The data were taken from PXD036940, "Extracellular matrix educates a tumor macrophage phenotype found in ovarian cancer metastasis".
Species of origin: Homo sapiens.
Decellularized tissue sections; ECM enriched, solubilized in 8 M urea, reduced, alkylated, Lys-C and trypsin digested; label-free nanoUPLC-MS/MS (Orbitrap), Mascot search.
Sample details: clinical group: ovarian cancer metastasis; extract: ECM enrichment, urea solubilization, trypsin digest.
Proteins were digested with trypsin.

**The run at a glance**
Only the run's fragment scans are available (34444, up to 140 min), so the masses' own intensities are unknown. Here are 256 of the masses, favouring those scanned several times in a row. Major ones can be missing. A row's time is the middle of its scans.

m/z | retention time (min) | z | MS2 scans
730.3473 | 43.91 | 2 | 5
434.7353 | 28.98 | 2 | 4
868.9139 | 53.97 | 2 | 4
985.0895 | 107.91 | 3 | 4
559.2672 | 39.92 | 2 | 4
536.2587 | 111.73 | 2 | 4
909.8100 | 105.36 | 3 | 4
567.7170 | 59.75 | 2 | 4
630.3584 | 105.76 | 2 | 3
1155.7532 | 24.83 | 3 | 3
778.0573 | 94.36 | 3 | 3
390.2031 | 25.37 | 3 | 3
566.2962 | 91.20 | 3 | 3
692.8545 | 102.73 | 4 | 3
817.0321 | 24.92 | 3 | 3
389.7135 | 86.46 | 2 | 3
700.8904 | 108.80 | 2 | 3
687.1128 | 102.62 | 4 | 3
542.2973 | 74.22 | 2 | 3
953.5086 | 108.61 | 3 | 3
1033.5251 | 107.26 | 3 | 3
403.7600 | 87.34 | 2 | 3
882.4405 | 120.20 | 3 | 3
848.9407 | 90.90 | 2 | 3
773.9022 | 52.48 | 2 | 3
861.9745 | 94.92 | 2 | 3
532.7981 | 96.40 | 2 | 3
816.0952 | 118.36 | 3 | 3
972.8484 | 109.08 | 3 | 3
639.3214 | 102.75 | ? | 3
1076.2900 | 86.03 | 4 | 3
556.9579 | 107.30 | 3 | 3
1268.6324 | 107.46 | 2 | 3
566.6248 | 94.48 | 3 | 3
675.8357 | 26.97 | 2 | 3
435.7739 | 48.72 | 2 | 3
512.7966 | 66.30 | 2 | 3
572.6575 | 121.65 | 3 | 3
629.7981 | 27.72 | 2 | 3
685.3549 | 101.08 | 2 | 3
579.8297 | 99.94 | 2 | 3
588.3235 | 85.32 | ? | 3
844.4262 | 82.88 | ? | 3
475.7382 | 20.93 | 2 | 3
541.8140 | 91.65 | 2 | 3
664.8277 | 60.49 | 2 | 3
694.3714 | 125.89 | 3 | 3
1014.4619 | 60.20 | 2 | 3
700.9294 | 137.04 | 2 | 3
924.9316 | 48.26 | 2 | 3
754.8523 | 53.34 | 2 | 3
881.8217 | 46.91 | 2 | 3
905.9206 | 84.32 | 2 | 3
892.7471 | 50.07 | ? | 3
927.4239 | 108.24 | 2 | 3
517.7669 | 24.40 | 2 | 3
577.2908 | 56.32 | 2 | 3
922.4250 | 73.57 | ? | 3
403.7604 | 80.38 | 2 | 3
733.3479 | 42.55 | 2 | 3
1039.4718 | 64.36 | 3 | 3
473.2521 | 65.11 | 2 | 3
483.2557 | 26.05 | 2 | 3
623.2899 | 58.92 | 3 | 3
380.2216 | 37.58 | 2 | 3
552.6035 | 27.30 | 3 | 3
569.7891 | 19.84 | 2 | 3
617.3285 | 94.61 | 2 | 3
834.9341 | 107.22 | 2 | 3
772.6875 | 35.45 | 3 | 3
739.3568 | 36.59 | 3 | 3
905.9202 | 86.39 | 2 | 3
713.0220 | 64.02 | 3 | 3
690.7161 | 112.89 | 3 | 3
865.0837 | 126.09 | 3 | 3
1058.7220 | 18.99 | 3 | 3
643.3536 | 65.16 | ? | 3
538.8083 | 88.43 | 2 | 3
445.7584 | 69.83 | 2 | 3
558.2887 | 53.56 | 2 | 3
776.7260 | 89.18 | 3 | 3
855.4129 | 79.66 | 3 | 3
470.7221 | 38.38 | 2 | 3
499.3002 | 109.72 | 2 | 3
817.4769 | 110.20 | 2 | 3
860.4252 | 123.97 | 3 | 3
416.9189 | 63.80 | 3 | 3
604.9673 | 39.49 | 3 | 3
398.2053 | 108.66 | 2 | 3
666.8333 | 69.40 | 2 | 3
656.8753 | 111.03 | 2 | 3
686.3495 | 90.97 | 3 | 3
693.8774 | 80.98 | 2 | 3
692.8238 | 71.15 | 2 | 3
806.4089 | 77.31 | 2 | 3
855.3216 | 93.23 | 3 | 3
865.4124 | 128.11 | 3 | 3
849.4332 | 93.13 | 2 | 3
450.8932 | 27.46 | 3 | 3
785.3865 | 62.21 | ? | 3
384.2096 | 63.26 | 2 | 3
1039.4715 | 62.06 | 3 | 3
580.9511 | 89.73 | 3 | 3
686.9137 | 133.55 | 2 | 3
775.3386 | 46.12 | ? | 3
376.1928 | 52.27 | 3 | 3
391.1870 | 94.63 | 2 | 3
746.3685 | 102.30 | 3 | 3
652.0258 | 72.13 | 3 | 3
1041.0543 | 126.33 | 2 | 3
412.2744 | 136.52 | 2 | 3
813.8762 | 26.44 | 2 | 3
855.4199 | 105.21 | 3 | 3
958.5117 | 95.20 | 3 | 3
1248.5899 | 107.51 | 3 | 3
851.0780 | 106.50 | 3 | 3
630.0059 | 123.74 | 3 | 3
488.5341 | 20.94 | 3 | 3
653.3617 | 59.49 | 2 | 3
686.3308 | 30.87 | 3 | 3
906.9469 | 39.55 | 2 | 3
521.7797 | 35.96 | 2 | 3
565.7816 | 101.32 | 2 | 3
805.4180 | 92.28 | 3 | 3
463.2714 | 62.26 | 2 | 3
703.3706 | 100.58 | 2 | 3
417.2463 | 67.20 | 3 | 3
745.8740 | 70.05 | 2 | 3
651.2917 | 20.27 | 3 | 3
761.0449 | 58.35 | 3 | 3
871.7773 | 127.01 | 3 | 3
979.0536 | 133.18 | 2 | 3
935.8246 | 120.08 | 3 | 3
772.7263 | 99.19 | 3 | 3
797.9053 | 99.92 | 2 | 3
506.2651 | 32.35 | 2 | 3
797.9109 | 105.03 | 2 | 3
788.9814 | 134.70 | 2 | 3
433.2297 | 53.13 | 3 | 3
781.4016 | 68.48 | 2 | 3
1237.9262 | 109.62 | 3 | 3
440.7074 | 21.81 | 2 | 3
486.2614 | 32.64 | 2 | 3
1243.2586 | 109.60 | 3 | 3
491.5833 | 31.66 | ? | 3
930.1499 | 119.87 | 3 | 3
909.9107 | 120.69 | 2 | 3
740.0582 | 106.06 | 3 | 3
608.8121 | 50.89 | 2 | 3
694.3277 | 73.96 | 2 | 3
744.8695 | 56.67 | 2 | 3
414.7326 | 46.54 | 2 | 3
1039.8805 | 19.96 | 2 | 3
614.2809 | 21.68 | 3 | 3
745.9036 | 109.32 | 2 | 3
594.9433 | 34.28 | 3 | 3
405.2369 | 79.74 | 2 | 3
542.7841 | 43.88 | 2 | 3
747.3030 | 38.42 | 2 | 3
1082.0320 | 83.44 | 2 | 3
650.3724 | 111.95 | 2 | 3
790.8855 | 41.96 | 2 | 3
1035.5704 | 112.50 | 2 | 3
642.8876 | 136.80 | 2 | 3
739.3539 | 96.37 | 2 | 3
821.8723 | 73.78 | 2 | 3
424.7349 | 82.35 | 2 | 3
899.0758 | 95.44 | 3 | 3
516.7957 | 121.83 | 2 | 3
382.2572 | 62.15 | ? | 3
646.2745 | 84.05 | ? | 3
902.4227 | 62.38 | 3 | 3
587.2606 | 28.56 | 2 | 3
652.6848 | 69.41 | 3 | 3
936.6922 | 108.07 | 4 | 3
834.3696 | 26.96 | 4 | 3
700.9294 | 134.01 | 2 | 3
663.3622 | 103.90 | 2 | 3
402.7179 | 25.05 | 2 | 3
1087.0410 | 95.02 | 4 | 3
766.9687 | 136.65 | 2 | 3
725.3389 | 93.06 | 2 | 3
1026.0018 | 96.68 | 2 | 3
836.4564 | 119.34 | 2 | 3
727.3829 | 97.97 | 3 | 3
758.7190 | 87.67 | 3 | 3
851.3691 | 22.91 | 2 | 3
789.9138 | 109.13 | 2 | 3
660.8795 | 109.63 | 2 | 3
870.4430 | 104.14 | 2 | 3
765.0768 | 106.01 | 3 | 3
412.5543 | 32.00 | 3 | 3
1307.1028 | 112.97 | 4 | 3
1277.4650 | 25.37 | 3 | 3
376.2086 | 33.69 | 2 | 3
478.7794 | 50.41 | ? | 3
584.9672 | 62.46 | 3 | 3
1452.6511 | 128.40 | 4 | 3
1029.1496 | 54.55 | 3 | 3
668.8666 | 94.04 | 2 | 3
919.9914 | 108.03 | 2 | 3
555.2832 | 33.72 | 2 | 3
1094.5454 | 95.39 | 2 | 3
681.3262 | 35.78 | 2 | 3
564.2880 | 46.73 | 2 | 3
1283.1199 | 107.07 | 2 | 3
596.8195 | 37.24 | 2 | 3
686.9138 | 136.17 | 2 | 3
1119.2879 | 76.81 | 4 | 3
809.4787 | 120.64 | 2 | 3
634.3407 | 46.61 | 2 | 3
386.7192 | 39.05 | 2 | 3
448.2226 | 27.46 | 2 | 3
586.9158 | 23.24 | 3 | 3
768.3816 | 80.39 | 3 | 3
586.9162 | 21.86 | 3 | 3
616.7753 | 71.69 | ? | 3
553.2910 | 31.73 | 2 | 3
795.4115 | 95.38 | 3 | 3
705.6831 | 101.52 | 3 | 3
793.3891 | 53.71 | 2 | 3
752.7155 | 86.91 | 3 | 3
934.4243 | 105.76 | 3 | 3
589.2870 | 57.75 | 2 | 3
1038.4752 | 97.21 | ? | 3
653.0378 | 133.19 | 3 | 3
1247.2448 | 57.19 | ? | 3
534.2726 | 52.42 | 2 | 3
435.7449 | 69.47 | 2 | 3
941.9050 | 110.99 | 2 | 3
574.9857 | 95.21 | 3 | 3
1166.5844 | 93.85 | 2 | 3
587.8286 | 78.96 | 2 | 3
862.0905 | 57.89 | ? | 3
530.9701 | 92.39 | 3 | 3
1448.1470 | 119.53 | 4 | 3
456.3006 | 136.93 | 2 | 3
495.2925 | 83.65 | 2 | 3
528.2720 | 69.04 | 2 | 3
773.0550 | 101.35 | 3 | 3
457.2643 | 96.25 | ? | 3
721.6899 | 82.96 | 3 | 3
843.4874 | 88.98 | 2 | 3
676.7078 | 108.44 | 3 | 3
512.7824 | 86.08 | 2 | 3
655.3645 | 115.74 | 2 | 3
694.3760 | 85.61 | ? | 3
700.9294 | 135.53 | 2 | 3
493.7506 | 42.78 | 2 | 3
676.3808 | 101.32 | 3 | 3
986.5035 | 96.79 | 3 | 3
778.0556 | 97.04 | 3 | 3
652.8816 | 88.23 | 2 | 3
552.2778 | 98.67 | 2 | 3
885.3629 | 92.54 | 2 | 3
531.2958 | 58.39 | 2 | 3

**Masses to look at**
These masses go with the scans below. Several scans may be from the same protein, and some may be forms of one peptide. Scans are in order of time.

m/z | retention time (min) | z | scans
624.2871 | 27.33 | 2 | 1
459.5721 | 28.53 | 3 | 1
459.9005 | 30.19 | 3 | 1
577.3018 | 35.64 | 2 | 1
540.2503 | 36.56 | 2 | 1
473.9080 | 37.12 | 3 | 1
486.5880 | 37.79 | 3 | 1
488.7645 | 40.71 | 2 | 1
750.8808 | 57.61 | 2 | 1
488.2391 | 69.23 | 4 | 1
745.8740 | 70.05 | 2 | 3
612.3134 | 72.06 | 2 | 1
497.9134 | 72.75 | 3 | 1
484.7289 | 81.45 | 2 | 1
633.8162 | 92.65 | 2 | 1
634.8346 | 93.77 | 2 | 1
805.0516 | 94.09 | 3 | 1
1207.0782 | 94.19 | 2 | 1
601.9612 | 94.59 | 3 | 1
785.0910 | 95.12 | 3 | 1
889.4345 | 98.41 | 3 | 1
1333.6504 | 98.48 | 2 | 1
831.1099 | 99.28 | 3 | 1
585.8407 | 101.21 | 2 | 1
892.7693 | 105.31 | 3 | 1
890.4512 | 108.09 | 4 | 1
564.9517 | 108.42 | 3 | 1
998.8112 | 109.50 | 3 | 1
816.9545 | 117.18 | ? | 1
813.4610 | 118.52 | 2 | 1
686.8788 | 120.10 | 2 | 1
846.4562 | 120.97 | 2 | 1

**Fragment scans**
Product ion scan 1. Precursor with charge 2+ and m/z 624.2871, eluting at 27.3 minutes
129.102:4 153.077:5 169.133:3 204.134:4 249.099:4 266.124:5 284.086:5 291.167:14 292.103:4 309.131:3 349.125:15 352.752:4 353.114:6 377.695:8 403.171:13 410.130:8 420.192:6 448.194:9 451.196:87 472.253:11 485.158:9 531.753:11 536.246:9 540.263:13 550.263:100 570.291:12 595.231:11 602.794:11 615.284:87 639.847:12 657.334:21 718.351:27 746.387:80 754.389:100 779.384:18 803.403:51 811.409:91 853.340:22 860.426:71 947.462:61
Ranked matches:
1. QGDSGGPVVC[+57.0215]SGK | 0.99
Protein: Serine protease 1 (PRSS1, P00760, Bos taurus), a common contaminant
Peak assignments: y_2 = 204.134 | y_3 = 291.167 | y_4 = 451.196 | y_5 = 550.263 | y_7 = 746.387 | y_8 = 803.403 | y_9 = 860.426 | y_10 = 947.462 | y_11²⁺ = 531.753 | y_1-H2O = 129.102 | b_3-NH3 = 284.086 | b_6-NH3 = 485.158 | precursor-H2O²⁺ = 615.284

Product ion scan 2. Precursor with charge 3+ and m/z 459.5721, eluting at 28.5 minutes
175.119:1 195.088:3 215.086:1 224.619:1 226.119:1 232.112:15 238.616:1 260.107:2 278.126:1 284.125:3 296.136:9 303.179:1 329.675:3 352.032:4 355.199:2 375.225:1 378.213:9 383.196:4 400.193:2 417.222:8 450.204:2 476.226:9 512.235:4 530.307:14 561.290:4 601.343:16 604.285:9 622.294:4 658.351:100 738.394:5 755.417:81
Ranked matches:
1. GHTPTQPGALNQR | 0.99
Protein: Basement membrane-specific heparan sulfate proteoglycan core protein (HSPG2, P98160)
Peak assignments: y_1 = 175.119 | y_2 = 303.179 | y_3 = 417.222 | y_4 = 530.307 | y_5 = 601.343 | y_7 = 755.417 | y_7²⁺ = 378.213 | b_2 = 195.088 | b_3 = 296.136 | b_6 = 622.294 | y_3-NH3 = 400.193 | y_7-NH3 = 738.394 | b_3-H2O = 278.126 | b_5-H2O = 476.226 | b_5-H2O²⁺ = 238.616 | b_6-H2O = 604.285 | int QP = 226.119

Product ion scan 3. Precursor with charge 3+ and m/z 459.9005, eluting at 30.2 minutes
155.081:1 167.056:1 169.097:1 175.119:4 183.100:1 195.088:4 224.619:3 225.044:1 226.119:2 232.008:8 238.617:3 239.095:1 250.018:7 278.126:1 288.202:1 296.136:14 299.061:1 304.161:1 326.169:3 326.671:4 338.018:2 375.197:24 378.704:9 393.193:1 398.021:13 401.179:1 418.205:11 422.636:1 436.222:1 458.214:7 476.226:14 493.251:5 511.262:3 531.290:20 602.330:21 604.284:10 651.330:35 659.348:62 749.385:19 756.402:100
Compared with scan 2, the neutral mass is about 0.99 Da heavier. Recurring here: that scan's b_2, b_3 and y_1. Moved by the same mass: scan 2's y_2 to 304.161, y_3 to 418.205, y_4 to 531.290, y_5 to 602.330, y_7 to 756.402.
Ranked matches:
1. GHTPTQPGALNQ[+0.9840]R | 0.95
Protein: Basement membrane-specific heparan sulfate proteoglycan core protein (HSPG2, P98160)
Peak assignments: y_1 = 175.119 | y_2 = 304.161 | y_3 = 418.205 | y_4 = 531.290 | y_5 = 602.330 | y_6 = 659.348 | y_7 = 756.402 | y_7²⁺ = 378.704 | b_2 = 195.088 | b_3 = 296.136 | b_4 = 393.193 | y_3-NH3 = 401.179 | b_3-H2O = 278.126 | b_5-H2O = 476.226 | b_5-H2O²⁺ = 238.617 | b_6-H2O = 604.284 | int PG = 155.081 | int QP = 226.119

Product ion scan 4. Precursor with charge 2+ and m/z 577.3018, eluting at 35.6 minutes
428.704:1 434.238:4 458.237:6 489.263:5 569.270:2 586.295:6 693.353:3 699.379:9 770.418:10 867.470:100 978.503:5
Ranked matches:
1. ASQPALQGPER | 0.99
Protein: Basement membrane-specific heparan sulfate proteoglycan core protein (HSPG2, P98160)
Peak assignments: y_4 = 458.237 | y_5 = 586.295 | y_6 = 699.379 | y_7 = 770.418 | y_8 = 867.470 | y_8²⁺ = 434.238 | y_5-NH3 = 569.270 | y_9-NH3 = 978.503 | y_9-H2O²⁺ = 489.263

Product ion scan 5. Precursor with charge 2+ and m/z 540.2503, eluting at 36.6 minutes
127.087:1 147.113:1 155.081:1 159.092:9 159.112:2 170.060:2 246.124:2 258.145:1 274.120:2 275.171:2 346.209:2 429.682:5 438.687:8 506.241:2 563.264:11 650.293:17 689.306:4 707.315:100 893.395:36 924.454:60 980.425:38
Ranked matches:
1. VSWGSGC[+57.0215]AQK | 0.99
Protein: Serine protease 1 (PRSS1, P00760, Bos taurus), a common contaminant
Peak assignments: y_1 = 147.113 | y_2 = 275.171 | y_3 = 346.209 | y_4 = 506.241 | y_5 = 563.264 | y_6 = 650.293 | y_7 = 707.315 | y_8 = 893.395 | y_9 = 980.425 | y_2-NH3 = 258.145 | y_7-H2O = 689.306 | y_8-NH3²⁺ = 438.687 | a_2 = 159.112 | int SW-CO = 246.124 | int SW = 274.120 | Imm-W = 159.092

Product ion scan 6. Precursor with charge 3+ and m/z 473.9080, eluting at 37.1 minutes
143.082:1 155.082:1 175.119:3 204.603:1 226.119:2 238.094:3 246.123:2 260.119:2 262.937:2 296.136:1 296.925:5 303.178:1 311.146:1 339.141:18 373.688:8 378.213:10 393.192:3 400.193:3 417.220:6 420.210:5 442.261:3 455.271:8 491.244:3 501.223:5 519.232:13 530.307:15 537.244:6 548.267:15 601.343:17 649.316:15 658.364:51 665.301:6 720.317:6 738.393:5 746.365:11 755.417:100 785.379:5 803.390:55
Compared with scan 2, this peptide measures about 43.01 Da heavier. The peaks in common include scan 2's y_1, y_2, y_3, y_4, y_5, y_7 and y_7²⁺. Moved by the same mass: that scan's b_2 to 238.094, b_3 to 339.141, b_6 to 665.301.
Ranked matches:
1. [+43.0058]-GHTPTQPGALNQR | 0.85
Protein: Basement membrane-specific heparan sulfate proteoglycan core protein (HSPG2, P98160)
Peak assignments: y_1 = 175.119 | y_2 = 303.178 | y_3 = 417.220 | y_4 = 530.307 | y_5 = 601.343 | y_6 = 658.364 | y_7 = 755.417 | y_7²⁺ = 378.213 | b_2 = 238.094 | b_3 = 339.141 | b_5 = 537.244 | b_6 = 665.301 | y_3-NH3 = 400.193 | y_7-NH3 = 738.393 | b_5-H2O = 519.232 | b_5-H2O²⁺ = 260.119 | a_3 = 311.146 | int PG = 155.082 | int QP = 226.119

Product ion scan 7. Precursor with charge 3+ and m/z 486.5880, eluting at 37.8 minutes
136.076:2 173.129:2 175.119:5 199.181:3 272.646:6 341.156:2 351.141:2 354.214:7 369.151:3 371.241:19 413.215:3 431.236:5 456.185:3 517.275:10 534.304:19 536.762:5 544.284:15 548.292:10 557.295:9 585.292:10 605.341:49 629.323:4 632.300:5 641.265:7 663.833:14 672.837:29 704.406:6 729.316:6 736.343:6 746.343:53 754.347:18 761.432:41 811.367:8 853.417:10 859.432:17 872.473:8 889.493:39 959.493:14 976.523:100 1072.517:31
Ranked matches:
1. LSGSHSQGVAYPVR | 0.99
Protein: Basement membrane-specific heparan sulfate proteoglycan core protein (HSPG2, P98160)
Peak assignments: y_1 = 175.119 | y_3 = 371.241 | y_4 = 534.304 | y_5 = 605.341 | y_6 = 704.406 | y_7 = 761.432 | y_8 = 889.493 | y_9 = 976.523 | y_10²⁺ = 557.295 | y_12²⁺ = 629.323 | y_13²⁺ = 672.837 | b_8 = 754.347 | b_9 = 853.417 | y_3-NH3 = 354.214 | y_4-NH3 = 517.275 | y_9-NH3 = 959.493 | y_10-H2O²⁺ = 548.292 | y_13-H2O²⁺ = 663.833 | b_8-H2O = 736.343 | a_2 = 173.129 | int SGSH = 369.151 | Imm-Y = 136.076

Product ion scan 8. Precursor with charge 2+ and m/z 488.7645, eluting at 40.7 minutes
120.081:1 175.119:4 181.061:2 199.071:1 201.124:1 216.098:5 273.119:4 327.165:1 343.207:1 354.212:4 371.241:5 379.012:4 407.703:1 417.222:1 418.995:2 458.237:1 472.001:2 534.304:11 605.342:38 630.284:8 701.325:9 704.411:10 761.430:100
Relative to scan 7, the neutral mass is about 481.23 Da lighter. The peaks in common include scan 7's y_1, y_3, y_4, y_5, y_6 and y_7. Shifted by that mass: scan 7's b_8 to 273.119 (b_3 here).
Ranked matches:
1. SQGVAYPVR | 0.99
Protein: Basement membrane-specific heparan sulfate proteoglycan core protein (HSPG2, P98160)
Peak assignments: y_1 = 175.119 | y_3 = 371.241 | y_4 = 534.304 | y_5 = 605.342 | y_6 = 704.411 | y_7 = 761.430 | b_2 = 216.098 | b_3 = 273.119 | y_3-NH3 = 354.212 | b_2-NH3 = 199.071

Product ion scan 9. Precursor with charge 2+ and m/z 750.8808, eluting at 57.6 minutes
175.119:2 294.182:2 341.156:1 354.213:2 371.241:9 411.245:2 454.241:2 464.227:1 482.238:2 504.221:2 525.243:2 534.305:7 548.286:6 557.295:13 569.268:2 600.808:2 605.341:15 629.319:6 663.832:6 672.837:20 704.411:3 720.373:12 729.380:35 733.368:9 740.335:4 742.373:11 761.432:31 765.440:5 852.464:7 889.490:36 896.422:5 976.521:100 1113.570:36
Against scan 7, this peptide measures about 43.00 Da heavier. Recurring here: that scan's y_5, y_6, y_7, y_8, y_9, y_10²⁺, y_12²⁺ and y_13²⁺. Shifted by that mass: that scan's b_9 to 896.422.
Ranked matches:
1. [+43.0058]-LSGSHSQGVAYPVR | 0.90
Protein: Basement membrane-specific heparan sulfate proteoglycan core protein (HSPG2, P98160)
Peak assignments: y_1 = 175.119 | y_3 = 371.241 | y_4 = 534.305 | y_5 = 605.341 | y_6 = 704.411 | y_7 = 761.432 | y_8 = 889.490 | y_9 = 976.521 | y_10²⁺ = 557.295 | y_11²⁺ = 600.808 | y_12²⁺ = 629.319 | y_13²⁺ = 672.837 | b_5 = 525.243 | b_7 = 740.335 | b_9 = 896.422 | b_13²⁺ = 663.832 | y_3-NH3 = 354.213 | y_10-H2O²⁺ = 548.286 | precursor-NH3²⁺ = 742.373

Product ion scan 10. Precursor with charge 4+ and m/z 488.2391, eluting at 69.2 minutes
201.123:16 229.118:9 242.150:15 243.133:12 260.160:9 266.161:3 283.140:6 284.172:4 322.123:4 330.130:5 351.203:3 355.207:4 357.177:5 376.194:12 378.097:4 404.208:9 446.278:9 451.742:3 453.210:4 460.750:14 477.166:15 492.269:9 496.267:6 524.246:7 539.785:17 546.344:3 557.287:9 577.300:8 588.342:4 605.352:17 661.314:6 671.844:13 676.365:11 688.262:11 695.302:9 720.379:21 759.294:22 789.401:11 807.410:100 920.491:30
Ranked matches:
1. VDDM[+15.9949]PNALSALSDLHAHK | 0.90
2. VDDMP[+15.9949]NALSALSDLHAHK | 0.10
Protein: Hemoglobin subunit alpha (HBA1, P69905) (or a close relative)
Peak assignments, assuming the first: y_2 = 284.172 | y_3 = 355.207 | y_4 = 492.269 | y_5 = 605.352 | y_6 = 720.379 | y_7 = 807.410 | y_7²⁺ = 404.208 | y_8 = 920.491 | y_8²⁺ = 460.750 | y_9²⁺ = 496.267 | y_10²⁺ = 539.785 | b_3 = 330.130 | b_4 = 477.166 | b_6 = 688.262 | b_7 = 759.294 | y_2-H2O = 266.161 | y_7-H2O = 789.401 | y_8-H2O²⁺ = 451.742 | b_7-CH4SO = 695.302 | int LS = 201.123 | int DL = 229.118 | int PNA = 283.140 | int DDM[+15.9949] = 378.097 | int SDLH = 453.210

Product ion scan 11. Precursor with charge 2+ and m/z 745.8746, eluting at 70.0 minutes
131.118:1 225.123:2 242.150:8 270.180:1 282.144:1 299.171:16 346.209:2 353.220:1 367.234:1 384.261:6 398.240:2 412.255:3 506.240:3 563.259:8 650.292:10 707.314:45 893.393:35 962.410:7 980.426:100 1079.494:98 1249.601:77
Compared with scan 5, the neutral mass is about 411.25 Da heavier. The peaks in common include that scan's y_3, y_4, y_5, y_6, y_7, y_8 and y_9.
Ranked matches:
1. LQGIVSWGSGC[+57.0215]AQK | 0.99
Protein: Serine protease 1 (PRSS1, P00760, Bos taurus), a common contaminant
Peak assignments: y_3 = 346.209 | y_4 = 506.240 | y_5 = 563.259 | y_6 = 650.292 | y_7 = 707.314 | y_8 = 893.393 | y_9 = 980.426 | y_10 = 1079.494 | y_12 = 1249.601 | b_2 = 242.150 | b_3 = 299.171 | b_4 = 412.255 | y_9-H2O = 962.410 | b_2-NH3 = 225.123 | b_3-NH3 = 282.144 | a_4 = 384.261 | int GIV = 270.180 | int QGIV = 398.240

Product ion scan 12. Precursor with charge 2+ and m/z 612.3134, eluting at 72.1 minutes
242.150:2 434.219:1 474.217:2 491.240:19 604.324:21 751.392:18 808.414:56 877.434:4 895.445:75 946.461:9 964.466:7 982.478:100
Ranked matches:
1. AGLSSGFIGC[+57.0215]VR | 0.99
Protein: Basement membrane-specific heparan sulfate proteoglycan core protein (HSPG2, P98160)
Peak assignments: y_3 = 434.219 | y_4 = 491.240 | y_5 = 604.324 | y_6 = 751.392 | y_7 = 808.414 | y_8 = 895.445 | y_9 = 982.478 | b_3 = 242.150 | y_4-NH3 = 474.217 | y_8-H2O = 877.434 | y_9-H2O = 964.466

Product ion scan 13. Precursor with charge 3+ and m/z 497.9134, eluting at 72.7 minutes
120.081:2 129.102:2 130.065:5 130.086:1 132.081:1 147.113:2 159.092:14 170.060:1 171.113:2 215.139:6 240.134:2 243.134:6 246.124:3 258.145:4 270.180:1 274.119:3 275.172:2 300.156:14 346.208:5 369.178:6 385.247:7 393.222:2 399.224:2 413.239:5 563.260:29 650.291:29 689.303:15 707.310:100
Compared with scan 11, the neutral mass is about 0.98 Da heavier. Recurring here: that scan's y_3, y_5, y_6 and y_7. Moved by the same mass: that scan's b_2 to 243.134, b_3 to 300.156, b_4 to 413.239.
Ranked matches:
1. LQ[+0.9840]GIVSWGSGC[+57.0215]AQK | 0.98
Protein: Serine protease 1 (PRSS1, P00760, Bos taurus), a common contaminant
Peak assignments: y_1 = 147.113 | y_2 = 275.172 | y_3 = 346.208 | y_5 = 563.260 | y_6 = 650.291 | y_7 = 707.310 | b_2 = 243.134 | b_3 = 300.156 | b_4 = 413.239 | y_1-H2O = 129.102 | y_1-NH3 = 130.086 | y_2-NH3 = 258.145 | y_7-H2O = 689.303 | a_2 = 215.139 | a_4 = 385.247 | int GI = 171.113 | int SW-CO = 246.124 | int GIV = 270.180 | int SW = 274.119 | int Q[+0.9840]GIV = 399.224 | Imm-W = 159.092

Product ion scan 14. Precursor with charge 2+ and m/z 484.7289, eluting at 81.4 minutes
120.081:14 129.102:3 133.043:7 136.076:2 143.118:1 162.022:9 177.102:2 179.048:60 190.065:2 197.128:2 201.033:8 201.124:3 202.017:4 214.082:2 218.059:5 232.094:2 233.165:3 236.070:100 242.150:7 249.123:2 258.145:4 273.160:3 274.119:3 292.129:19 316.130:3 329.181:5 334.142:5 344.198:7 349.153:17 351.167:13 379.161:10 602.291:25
Compared with scan 12, this peptide measures about 255.17 Da lighter. The peaks in common include that scan's b_3. Shifted by that mass: that scan's y_3 to 179.048 (y_1 here), y_4 to 236.070 (y_2 here), y_5 to 349.153 (y_3 here).
Ranked matches:
1. AGLSSGFIGC[+57.0215] | 0.99
Protein: Basement membrane-specific heparan sulfate proteoglycan core protein (HSPG2, P98160)
Peak assignments: y_1 = 179.048 | y_2 = 236.070 | y_3 = 349.153 | b_3 = 242.150 | b_4 = 329.181 | y_2-H2O = 218.059 | b_7-H2O = 602.291 | int LS = 201.124 | int SSG-H2O = 214.082 | int SSG = 232.094 | int GLS = 258.145 | int SGF-H2O = 274.119 | int SGF = 292.129 | int SSGF = 379.161 | Imm-F = 120.081 | Imm-C(cam) = 133.043

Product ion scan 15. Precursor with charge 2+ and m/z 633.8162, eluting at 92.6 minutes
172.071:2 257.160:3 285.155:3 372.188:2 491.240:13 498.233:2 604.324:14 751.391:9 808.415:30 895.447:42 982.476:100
Compared with scan 12, this peptide measures about 43.01 Da heavier. The peaks in common include scan 12's y_4, y_5, y_6, y_7, y_8 and y_9. Moved by the same mass: that scan's b_3 to 285.155.
Ranked matches:
1. [+43.0058]-AGLSSGFIGC[+57.0215]VR | 0.85
Protein: Basement membrane-specific heparan sulfate proteoglycan core protein (HSPG2, P98160)
Peak assignments: y_4 = 491.240 | y_5 = 604.324 | y_6 = 751.391 | y_7 = 808.415 | y_8 = 895.447 | y_9 = 982.476 | b_2 = 172.071 | b_3 = 285.155 | b_4 = 372.188 | b_6-H2O = 498.233 | a_3 = 257.160

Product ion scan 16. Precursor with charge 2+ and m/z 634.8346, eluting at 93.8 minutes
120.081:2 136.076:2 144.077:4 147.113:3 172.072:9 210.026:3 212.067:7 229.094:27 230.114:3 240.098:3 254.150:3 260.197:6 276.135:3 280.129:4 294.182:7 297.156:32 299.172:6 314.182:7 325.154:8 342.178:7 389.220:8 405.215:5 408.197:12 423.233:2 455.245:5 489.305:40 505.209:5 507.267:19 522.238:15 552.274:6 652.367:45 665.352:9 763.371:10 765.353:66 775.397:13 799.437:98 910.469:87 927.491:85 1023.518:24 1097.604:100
Ranked matches:
1. [+43.0058]-QGIQFYTQLK | 0.85
Protein: Methylmalonate-semialdehyde/malonate-semialdehyde dehydrogenase [acylating], mitochondrial (ALDH6A1, Q02252)
Peak assignments: y_1 = 147.113 | y_2 = 260.197 | y_4 = 489.305 | y_5 = 652.367 | y_6 = 799.437 | y_7 = 927.491 | y_9 = 1097.604 | b_1 = 172.072 | b_2 = 229.094 | b_3 = 342.178 | y_7-NH3 = 910.469 | y_7-H2O²⁺ = 455.245 | b_2-NH3 = 212.067 | b_3-NH3 = 325.154 | a_1 = 144.077 | a_3 = 314.182 | int TQ = 230.114 | int QF = 276.135 | int GIQ = 299.172 | int IQF = 389.220 | Imm-F = 120.081 | Imm-Y = 136.076

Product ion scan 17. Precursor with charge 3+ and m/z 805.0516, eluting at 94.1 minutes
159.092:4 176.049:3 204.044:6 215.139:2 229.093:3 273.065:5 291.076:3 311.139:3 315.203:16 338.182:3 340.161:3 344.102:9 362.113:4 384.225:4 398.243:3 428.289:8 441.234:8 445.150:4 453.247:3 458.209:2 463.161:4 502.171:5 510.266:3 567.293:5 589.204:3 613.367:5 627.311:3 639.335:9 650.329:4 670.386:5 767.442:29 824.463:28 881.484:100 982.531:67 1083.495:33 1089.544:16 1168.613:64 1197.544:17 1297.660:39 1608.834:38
Ranked matches:
1. [+43.0058]-C[+57.0215]SATGSPTPTLEWTGGPGGQLPAK | 0.90
Protein: Basement membrane-specific heparan sulfate proteoglycan core protein (HSPG2, P98160)
Peak assignments: y_3 = 315.203 | y_4 = 428.289 | y_6 = 613.367 | y_7 = 670.386 | y_8 = 767.442 | y_8²⁺ = 384.225 | y_9 = 824.463 | y_10 = 881.484 | y_11 = 982.531 | y_12 = 1168.613 | y_13 = 1297.660 | y_16 = 1608.834 | b_1 = 204.044 | b_2 = 291.076 | b_3 = 362.113 | b_4 = 463.161 | b_2-H2O = 273.065 | b_3-H2O = 344.102 | b_4-H2O = 445.150 | b_5-H2O = 502.171 | b_6-H2O = 589.204 | a_1 = 176.049 | int TL = 215.139 | int PGGQ = 340.161 | int PTLE = 441.234 | int PGGQL = 453.247 | int PTLEW = 627.311 | int PTPTLE = 639.335 | Imm-W = 159.092

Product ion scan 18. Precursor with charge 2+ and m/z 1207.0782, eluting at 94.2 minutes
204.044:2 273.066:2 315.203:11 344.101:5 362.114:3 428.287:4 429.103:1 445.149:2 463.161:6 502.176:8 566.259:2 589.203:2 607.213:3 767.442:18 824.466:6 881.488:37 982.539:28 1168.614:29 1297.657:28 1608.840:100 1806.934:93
Same neutral mass as scan 17, in a different charge state and at about the same time. Recurring here: that scan's y_4, y_8, y_9, y_10, y_11, y_12, y_13 and y_16.
Ranked matches:
1. [+43.0058]-C[+57.0215]SATGSPTPTLEWTGGPGGQLPAK | 0.90
Protein: Basement membrane-specific heparan sulfate proteoglycan core protein (HSPG2, P98160)
Peak assignments: y_3 = 315.203 | y_4 = 428.287 | y_8 = 767.442 | y_9 = 824.466 | y_10 = 881.488 | y_11 = 982.539 | y_12 = 1168.614 | y_13 = 1297.657 | y_16 = 1608.840 | y_18 = 1806.934 | b_1 = 204.044 | b_3 = 362.114 | b_4 = 463.161 | b_6 = 607.213 | b_2-H2O = 273.066 | b_3-H2O = 344.101 | b_4-H2O = 445.149 | b_5-H2O = 502.176 | b_6-H2O = 589.203

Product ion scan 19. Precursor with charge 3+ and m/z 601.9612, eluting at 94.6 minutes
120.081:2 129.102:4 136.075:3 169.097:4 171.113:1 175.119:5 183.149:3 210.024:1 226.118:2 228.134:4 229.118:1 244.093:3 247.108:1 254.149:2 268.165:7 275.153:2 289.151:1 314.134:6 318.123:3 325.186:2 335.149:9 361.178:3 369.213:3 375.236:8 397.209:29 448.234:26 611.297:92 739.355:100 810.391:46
Ranked matches:
1. [+43.0058]-LPAVEPTDQAQYLC[+57.0215]R | 0.85
Protein: Basement membrane-specific heparan sulfate proteoglycan core protein (HSPG2, P98160)
Peak assignments: y_1 = 175.119 | y_2 = 335.149 | y_3 = 448.234 | y_4 = 611.297 | y_5 = 739.355 | y_6 = 810.391 | b_2 = 254.149 | b_3 = 325.186 | y_2-NH3 = 318.123 | a_1 = 129.102 | int PA = 169.097 | int AV = 171.113 | int VE = 229.118 | int DQ = 244.093 | int PAV = 268.165 | int PTD = 314.134 | int PAVE = 397.209 | Imm-Y = 136.075

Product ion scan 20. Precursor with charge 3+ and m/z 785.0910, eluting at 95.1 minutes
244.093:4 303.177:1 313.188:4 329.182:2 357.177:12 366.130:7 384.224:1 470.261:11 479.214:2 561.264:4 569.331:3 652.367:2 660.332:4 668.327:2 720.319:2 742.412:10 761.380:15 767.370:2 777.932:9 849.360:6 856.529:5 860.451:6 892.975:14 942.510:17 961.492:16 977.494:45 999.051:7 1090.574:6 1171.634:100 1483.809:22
Ranked matches:
1. [+43.0058]-AELLVTEAPSKPITVTVEEQR | 0.85
Protein: Basement membrane-specific heparan sulfate proteoglycan core protein (HSPG2, P98160)
Peak assignments: y_2 = 303.177 | y_4 = 561.264 | y_5 = 660.332 | y_6 = 761.380 | y_7 = 860.451 | y_8 = 961.492 | y_10 = 1171.634 | y_13 = 1483.809 | y_13²⁺ = 742.412 | y_14²⁺ = 777.932 | y_16²⁺ = 892.975 | y_17²⁺ = 942.510 | y_18²⁺ = 999.051 | b_2 = 244.093 | b_3 = 357.177 | b_4 = 470.261 | b_5 = 569.331 | b_6-H2O = 652.367 | a_3 = 329.182 | int PSK = 313.188 | int APSK = 384.224

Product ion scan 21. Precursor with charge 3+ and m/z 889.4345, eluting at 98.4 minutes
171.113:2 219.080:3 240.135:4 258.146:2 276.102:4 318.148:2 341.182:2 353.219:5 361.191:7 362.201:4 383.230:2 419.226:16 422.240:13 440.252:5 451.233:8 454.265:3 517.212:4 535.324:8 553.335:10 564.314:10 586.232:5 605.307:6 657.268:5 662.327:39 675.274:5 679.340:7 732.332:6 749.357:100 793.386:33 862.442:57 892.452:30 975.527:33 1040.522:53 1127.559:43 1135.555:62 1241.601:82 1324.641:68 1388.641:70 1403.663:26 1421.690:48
Ranked matches:
1. VASISLPTSC[+57.0215]ASAGTQC[+57.0215]LISGWGNTK | 0.90
Protein: Serine protease 1 (PRSS1, P00760, Bos taurus), a common contaminant
Peak assignments: y_3 = 362.201 | y_4 = 419.226 | y_5 = 605.307 | y_6 = 662.327 | y_7 = 749.357 | y_8 = 862.442 | y_9 = 975.527 | y_10 = 1135.555 | y_13 = 1421.690 | b_2 = 171.113 | b_3 = 258.146 | y_7-NH3 = 732.332 | b_3-H2O = 240.135 | b_4-H2O = 353.219 | b_5-H2O = 440.252 | b_6-H2O = 553.335

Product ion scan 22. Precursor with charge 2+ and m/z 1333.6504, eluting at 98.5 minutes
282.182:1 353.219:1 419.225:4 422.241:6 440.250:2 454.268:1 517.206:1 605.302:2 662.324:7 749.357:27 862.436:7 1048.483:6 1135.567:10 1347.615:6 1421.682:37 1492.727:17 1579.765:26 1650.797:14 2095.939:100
The same neutral mass as scan 21, in a different charge state and at about the same time. The peaks in common include scan 21's y_4, y_5, y_6, y_7, y_8, y_10 and y_13.
Ranked matches:
1. VASISLPTSC[+57.0215]ASAGTQC[+57.0215]LISGWGNTK | 0.90
Protein: Serine protease 1 (PRSS1, P00760, Bos taurus), a common contaminant
Peak assignments: y_4 = 419.225 | y_5 = 605.302 | y_6 = 662.324 | y_7 = 749.357 | y_8 = 862.436 | y_10 = 1135.567 | y_13 = 1421.682 | y_14 = 1492.727 | y_15 = 1579.765 | y_16 = 1650.797 | y_20 = 2095.939 | y_20²⁺ = 1048.483 | y_12-NH3 = 1347.615 | b_4-H2O = 353.219 | b_5-H2O = 440.250 | int PTSC[+57.0215]A = 517.206

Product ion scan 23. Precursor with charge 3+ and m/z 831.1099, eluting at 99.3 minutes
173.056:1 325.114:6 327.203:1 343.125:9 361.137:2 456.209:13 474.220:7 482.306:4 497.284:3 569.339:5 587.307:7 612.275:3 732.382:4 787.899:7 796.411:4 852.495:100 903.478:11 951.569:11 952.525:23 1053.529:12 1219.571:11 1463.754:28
Ranked matches:
1. [+43.0058]-ETSLIVTIQGSGSSHVPSVSPPIR | 0.40
Protein: Basement membrane-specific heparan sulfate proteoglycan core protein (HSPG2, P98160), if the peptide is right
Peak assignments: y_4 = 482.306 | y_5 = 569.339 | y_8 = 852.495 | y_9 = 951.569 | y_15 = 1463.754 | y_15²⁺ = 732.382 | y_16²⁺ = 796.411 | y_18²⁺ = 903.478 | b_1 = 173.056 | b_3 = 361.137 | b_4 = 474.220 | b_5 = 587.307 | y_16-NH3²⁺ = 787.899 | b_3-H2O = 343.125 | b_4-H2O = 456.209

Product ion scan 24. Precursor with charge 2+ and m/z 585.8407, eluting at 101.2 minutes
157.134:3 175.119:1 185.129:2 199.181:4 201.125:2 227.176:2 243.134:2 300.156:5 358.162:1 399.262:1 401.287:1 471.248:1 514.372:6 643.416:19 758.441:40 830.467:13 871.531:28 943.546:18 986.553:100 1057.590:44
Ranked matches:
1. LADLDELLIR | 0.99
Protein: Basement membrane-specific heparan sulfate proteoglycan core protein (HSPG2, P98160)
Peak assignments: y_1 = 175.119 | y_3 = 401.287 | y_4 = 514.372 | y_5 = 643.416 | y_6 = 758.441 | y_7 = 871.531 | y_8 = 986.553 | y_9 = 1057.590 | b_2 = 185.129 | b_3 = 300.156 | a_2 = 157.134 | int LL-CO = 199.181 | int LL = 227.176 | int EL = 243.134 | int LDE = 358.162 | int LDEL = 471.248

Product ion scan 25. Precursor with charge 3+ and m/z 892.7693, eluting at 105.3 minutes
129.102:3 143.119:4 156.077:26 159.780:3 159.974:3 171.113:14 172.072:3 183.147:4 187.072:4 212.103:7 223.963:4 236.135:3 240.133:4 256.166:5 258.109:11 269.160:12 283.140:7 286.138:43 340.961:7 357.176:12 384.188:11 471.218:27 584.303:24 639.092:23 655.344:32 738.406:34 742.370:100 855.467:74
Ranked matches:
1. VADALTNAVAHVDDM[+15.9949]PNALSALSDLH | 0.70
2. VADALTNAVAHVDDMP[+15.9949]NALSALSDLH | 0.15
Protein: Hemoglobin subunit alpha (HBA1, P69905) (or a close relative)
Peak assignments, assuming the first: y_1 = 156.077 | y_2 = 269.160 | y_3 = 384.188 | y_4 = 471.218 | y_5 = 584.303 | y_6 = 655.344 | y_7 = 742.370 | b_2 = 171.113 | b_3 = 286.138 | b_4 = 357.176 | b_9 = 855.467 | a_2 = 143.119 | int AD = 187.072 | int PN = 212.103 | int ADA = 258.109 | int PNA = 283.140

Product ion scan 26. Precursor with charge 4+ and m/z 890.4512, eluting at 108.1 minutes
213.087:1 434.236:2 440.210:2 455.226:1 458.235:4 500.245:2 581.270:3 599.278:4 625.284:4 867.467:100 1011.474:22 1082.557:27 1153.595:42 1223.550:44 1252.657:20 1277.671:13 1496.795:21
Relative to scan 4, this peptide measures about 2405.19 Da heavier. Recurring here: scan 4's y_4, y_8 and y_8²⁺.
Ranked matches:
1. TAGPQGSPLSDPDVQITGNNIMLVASQPALQGPER | 0.90
Protein: Basement membrane-specific heparan sulfate proteoglycan core protein (HSPG2, P98160)
Peak assignments: y_4 = 458.235 | y_8 = 867.467 | y_8²⁺ = 434.236 | y_10 = 1082.557 | y_11 = 1153.595 | y_12 = 1252.657 | y_14 = 1496.795 | b_5 = 455.226 | b_7 = 599.278 | b_11 = 1011.474 | b_13 = 1223.550 | b_7-H2O = 581.270 | int DP = 213.087 | int PLSDPD = 625.284

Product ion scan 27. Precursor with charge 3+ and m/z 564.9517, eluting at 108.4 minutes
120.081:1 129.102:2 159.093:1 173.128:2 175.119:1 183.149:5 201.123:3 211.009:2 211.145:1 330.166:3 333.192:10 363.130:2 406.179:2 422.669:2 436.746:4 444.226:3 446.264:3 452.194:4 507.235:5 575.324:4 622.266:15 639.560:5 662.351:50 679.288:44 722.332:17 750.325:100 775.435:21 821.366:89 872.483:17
Ranked matches:
1. C[+39.9949]LIHDGAAPISLEWK | 0.70
Protein: Basement membrane-specific heparan sulfate proteoglycan core protein (HSPG2, P98160), if the peptide is right
Peak assignments: y_2 = 333.192 | y_4 = 575.324 | y_5 = 662.351 | y_6 = 775.435 | y_7 = 872.483 | y_7²⁺ = 436.746 | b_4 = 507.235 | b_5 = 622.266 | b_6 = 679.288 | b_7 = 750.325 | b_8 = 821.366 | y_1-H2O = 129.102 | y_3-H2O = 444.226 | a_7 = 722.332 | int IS-CO = 173.128 | int PI-CO = 183.149 | int IS = 201.123 | int PI = 211.145 | int SLE = 330.166 | Imm-W = 159.093

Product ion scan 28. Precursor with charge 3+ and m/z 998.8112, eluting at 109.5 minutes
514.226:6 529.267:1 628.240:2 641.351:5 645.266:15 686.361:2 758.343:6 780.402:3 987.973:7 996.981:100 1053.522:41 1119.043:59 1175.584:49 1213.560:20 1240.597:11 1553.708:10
Ranked matches:
1. [+43.0058]-LENNMLMLPSVRPQDAGTYVC[+57.0215]TATNR | 0.40
Protein: Basement membrane-specific heparan sulfate proteoglycan core protein (HSPG2, P98160), if the peptide is right
Peak assignments: y_11 = 1213.560 | y_14 = 1553.708 | y_18²⁺ = 996.981 | y_19²⁺ = 1053.522 | y_20²⁺ = 1119.043 | y_21²⁺ = 1175.584 | b_4 = 514.226 | b_5 = 645.266 | b_6 = 758.343 | y_18-H2O²⁺ = 987.973 | b_5-NH3 = 628.240

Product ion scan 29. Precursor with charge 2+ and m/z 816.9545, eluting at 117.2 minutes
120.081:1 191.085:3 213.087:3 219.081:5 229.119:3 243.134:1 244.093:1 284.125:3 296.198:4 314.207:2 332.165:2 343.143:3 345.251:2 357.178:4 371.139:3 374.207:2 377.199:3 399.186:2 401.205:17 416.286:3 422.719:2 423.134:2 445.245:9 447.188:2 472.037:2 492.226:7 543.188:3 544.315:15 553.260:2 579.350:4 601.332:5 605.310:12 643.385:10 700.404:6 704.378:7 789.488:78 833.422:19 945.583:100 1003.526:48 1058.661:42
Ranked matches:
1. SMLDQLGVPLYAVVK | 0.99
Protein: Peroxiredoxin-like 2A (PRXL2A, Q9BRX8)
Peak assignments: y_3 = 345.251 | y_4 = 416.286 | y_5 = 579.350 | y_7 = 789.488 | y_9 = 945.583 | y_10 = 1058.661 | b_2 = 219.081 | b_3 = 332.165 | b_4 = 447.188 | a_2 = 191.085 | int LD = 229.119 | int DQ = 244.093 | int LDQ = 357.178 | int PLY = 374.207 | int PLYA = 445.245 | int PLYAV = 544.315 | int PLYAVV = 643.385

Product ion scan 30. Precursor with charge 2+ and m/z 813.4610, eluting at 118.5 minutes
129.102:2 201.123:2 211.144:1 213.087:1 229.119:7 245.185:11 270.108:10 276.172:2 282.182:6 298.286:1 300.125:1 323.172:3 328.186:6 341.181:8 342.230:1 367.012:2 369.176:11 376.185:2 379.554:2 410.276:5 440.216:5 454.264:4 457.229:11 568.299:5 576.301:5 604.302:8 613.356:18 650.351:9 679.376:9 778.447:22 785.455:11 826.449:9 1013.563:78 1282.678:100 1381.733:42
Ranked matches:
1. LDVEFKPLAPDGVLL | 0.99
Protein: Basement membrane-specific heparan sulfate proteoglycan core protein (HSPG2, P98160)
Peak assignments: y_2 = 245.185 | y_6 = 613.356 | b_2 = 229.119 | b_3 = 328.186 | b_4 = 457.229 | b_5 = 604.302 | b_9 = 1013.563 | b_12 = 1282.678 | b_13 = 1381.733 | a_2 = 201.123 | a_5 = 576.301 | int PL = 211.144 | int PD = 213.087 | int PDG = 270.108 | int FK = 276.172 | int PLA = 282.182 | int PDGV = 369.176 | int VEF = 376.185 | int KPLA = 410.276

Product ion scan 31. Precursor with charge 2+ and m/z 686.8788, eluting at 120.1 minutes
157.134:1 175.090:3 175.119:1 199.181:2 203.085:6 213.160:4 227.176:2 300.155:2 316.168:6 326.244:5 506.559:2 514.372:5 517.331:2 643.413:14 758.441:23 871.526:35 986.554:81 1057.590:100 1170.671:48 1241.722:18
Relative to scan 24, the neutral mass is about 202.08 Da heavier. The peaks in common include scan 24's y_1, y_4, y_5, y_6, y_7, y_8 and y_9.
Ranked matches:
1. MALADLDELLIR | 0.99
Protein: Basement membrane-specific heparan sulfate proteoglycan core protein (HSPG2, P98160)
Peak assignments: y_1 = 175.119 | y_4 = 514.372 | y_5 = 643.413 | y_6 = 758.441 | y_7 = 871.526 | y_8 = 986.554 | y_9 = 1057.590 | y_10 = 1170.671 | y_11 = 1241.722 | b_2 = 203.085 | b_3 = 316.168 | a_2 = 175.090 | int LL-CO = 199.181 | int LL = 227.176 | int LAD = 300.155

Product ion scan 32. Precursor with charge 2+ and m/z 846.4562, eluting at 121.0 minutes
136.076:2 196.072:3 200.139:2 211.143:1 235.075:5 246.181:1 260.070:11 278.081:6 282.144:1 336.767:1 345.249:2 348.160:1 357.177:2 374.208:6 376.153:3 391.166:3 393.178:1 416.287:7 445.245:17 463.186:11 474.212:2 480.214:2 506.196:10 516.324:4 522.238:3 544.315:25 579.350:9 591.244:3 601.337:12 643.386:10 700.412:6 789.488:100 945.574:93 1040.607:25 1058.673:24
Against scan 29, the neutral mass is about 59.00 Da heavier. Recurring here: scan 29's y_3, y_4, y_5, y_7, y_9 and y_10. Moved by the same mass: that scan's b_2 to 278.081, b_3 to 391.166, b_4 to 506.196.
Ranked matches:
1. [+43.0058]-SM[+15.9949]LDQLGVPLYAVVK | 0.90
Protein: Peroxiredoxin-like 2A (PRXL2A, Q9BRX8)
Peak assignments: y_2 = 246.181 | y_3 = 345.249 | y_4 = 416.287 | y_5 = 579.350 | y_7 = 789.488 | y_9 = 945.574 | y_10 = 1058.673 | b_2 = 278.081 | b_3 = 391.166 | b_4 = 506.196 | b_2-H2O = 260.070 | int PL = 211.143 | int LDQ = 357.177 | int PLY = 374.208 | int M[+15.9949]LD = 376.153 | int PLYA = 445.245 | int PLYAV = 544.315 | int PLYAVV = 643.386 | Imm-Y = 136.076

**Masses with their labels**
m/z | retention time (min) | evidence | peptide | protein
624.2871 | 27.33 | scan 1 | QGDSGGPVVC[+57.0215]SGK | PRSS1 of Bos taurus, a contaminant
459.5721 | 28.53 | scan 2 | GHTPTQPGALNQR | HSPG2
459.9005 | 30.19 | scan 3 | GHTPTQPGALNQ[+0.9840]R | HSPG2
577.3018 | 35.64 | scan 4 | ASQPALQGPER | HSPG2
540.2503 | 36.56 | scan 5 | VSWGSGC[+57.0215]AQK | PRSS1 of Bos taurus, a contaminant
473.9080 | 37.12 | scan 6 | [+43.0058]-GHTPTQPGALNQR | HSPG2
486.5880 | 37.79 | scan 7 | LSGSHSQGVAYPVR | HSPG2
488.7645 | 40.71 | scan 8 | SQGVAYPVR | HSPG2
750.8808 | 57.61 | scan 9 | [+43.0058]-LSGSHSQGVAYPVR | HSPG2
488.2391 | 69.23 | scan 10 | VDDM[+15.9949]PNALSALSDLHAHK (site uncertain) | HBA1 (or a close relative)
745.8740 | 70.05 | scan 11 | LQGIVSWGSGC[+57.0215]AQK | PRSS1 of Bos taurus, a contaminant
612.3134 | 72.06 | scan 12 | AGLSSGFIGC[+57.0215]VR | HSPG2
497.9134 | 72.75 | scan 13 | LQ[+0.9840]GIVSWGSGC[+57.0215]AQK | PRSS1 of Bos taurus, a contaminant
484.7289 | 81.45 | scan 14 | AGLSSGFIGC[+57.0215] | HSPG2
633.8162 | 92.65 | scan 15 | [+43.0058]-AGLSSGFIGC[+57.0215]VR | HSPG2
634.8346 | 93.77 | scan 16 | [+43.0058]-QGIQFYTQLK | ALDH6A1
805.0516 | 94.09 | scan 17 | [+43.0058]-C[+57.0215]SATGSPTPTLEWTGGPGGQLPAK | HSPG2
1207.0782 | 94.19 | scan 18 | [+43.0058]-C[+57.0215]SATGSPTPTLEWTGGPGGQLPAK | HSPG2
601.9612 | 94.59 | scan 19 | [+43.0058]-LPAVEPTDQAQYLC[+57.0215]R | HSPG2
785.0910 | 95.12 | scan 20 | [+43.0058]-AELLVTEAPSKPITVTVEEQR | HSPG2
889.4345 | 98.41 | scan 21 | VASISLPTSC[+57.0215]ASAGTQC[+57.0215]LISGWGNTK | PRSS1 of Bos taurus, a contaminant
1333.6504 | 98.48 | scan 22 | VASISLPTSC[+57.0215]ASAGTQC[+57.0215]LISGWGNTK | PRSS1 of Bos taurus, a contaminant
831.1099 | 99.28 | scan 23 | [+43.0058]-ETSLIVTIQGSGSSHVPSVSPPIR (only a guess) | HSPG2, if the peptide is right
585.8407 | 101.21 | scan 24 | LADLDELLIR | HSPG2
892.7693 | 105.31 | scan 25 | VADALTNAVAHVDDM[+15.9949]PNALSALSDLH (site uncertain) | HBA1 (or a close relative)
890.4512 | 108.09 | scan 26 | TAGPQGSPLSDPDVQITGNNIMLVASQPALQGPER | HSPG2
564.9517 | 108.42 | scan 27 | C[+39.9949]LIHDGAAPISLEWK (uncertain) | HSPG2, if the peptide is right
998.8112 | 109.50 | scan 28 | [+43.0058]-LENNMLMLPSVRPQDAGTYVC[+57.0215]TATNR (only a guess) | HSPG2, if the peptide is right
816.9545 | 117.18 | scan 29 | SMLDQLGVPLYAVVK | PRXL2A
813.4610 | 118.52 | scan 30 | LDVEFKPLAPDGVLL | HSPG2
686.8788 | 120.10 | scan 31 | MALADLDELLIR | HSPG2
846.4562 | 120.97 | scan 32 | [+43.0058]-SM[+15.9949]LDQLGVPLYAVVK | PRXL2A

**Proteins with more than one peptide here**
- Scans 1, 5, 11, 13, 21 and 22: 4 peptides of Serine protease 1 (PRSS1, P00760, Bos taurus), a common contaminant. These scans cover residues 123-148 and 197-223 of its 246 residues.
- Scans 2, 3, 4, 6, 7, 8, 9, 12, 14, 15, 17, 18, 19, 20, 24, 26, 30 and 31: 13 peptides of Basement membrane-specific heparan sulfate proteoglycan core protein (HSPG2, P98160). These scans cover residues 648-660, 1422-1456, 1483-1494, 1759-1779, 1887-1910, 1920-1934, 2524-2537, 3810-3821 and 3953-3967 of its 4391 residues. Scans 23, 27 and 28 may belong here too.
- Scans 10 and 25: 2 peptides of Hemoglobin subunit alpha (HBA1, P69905). These scans cover residues 63-91 of its 142 residues.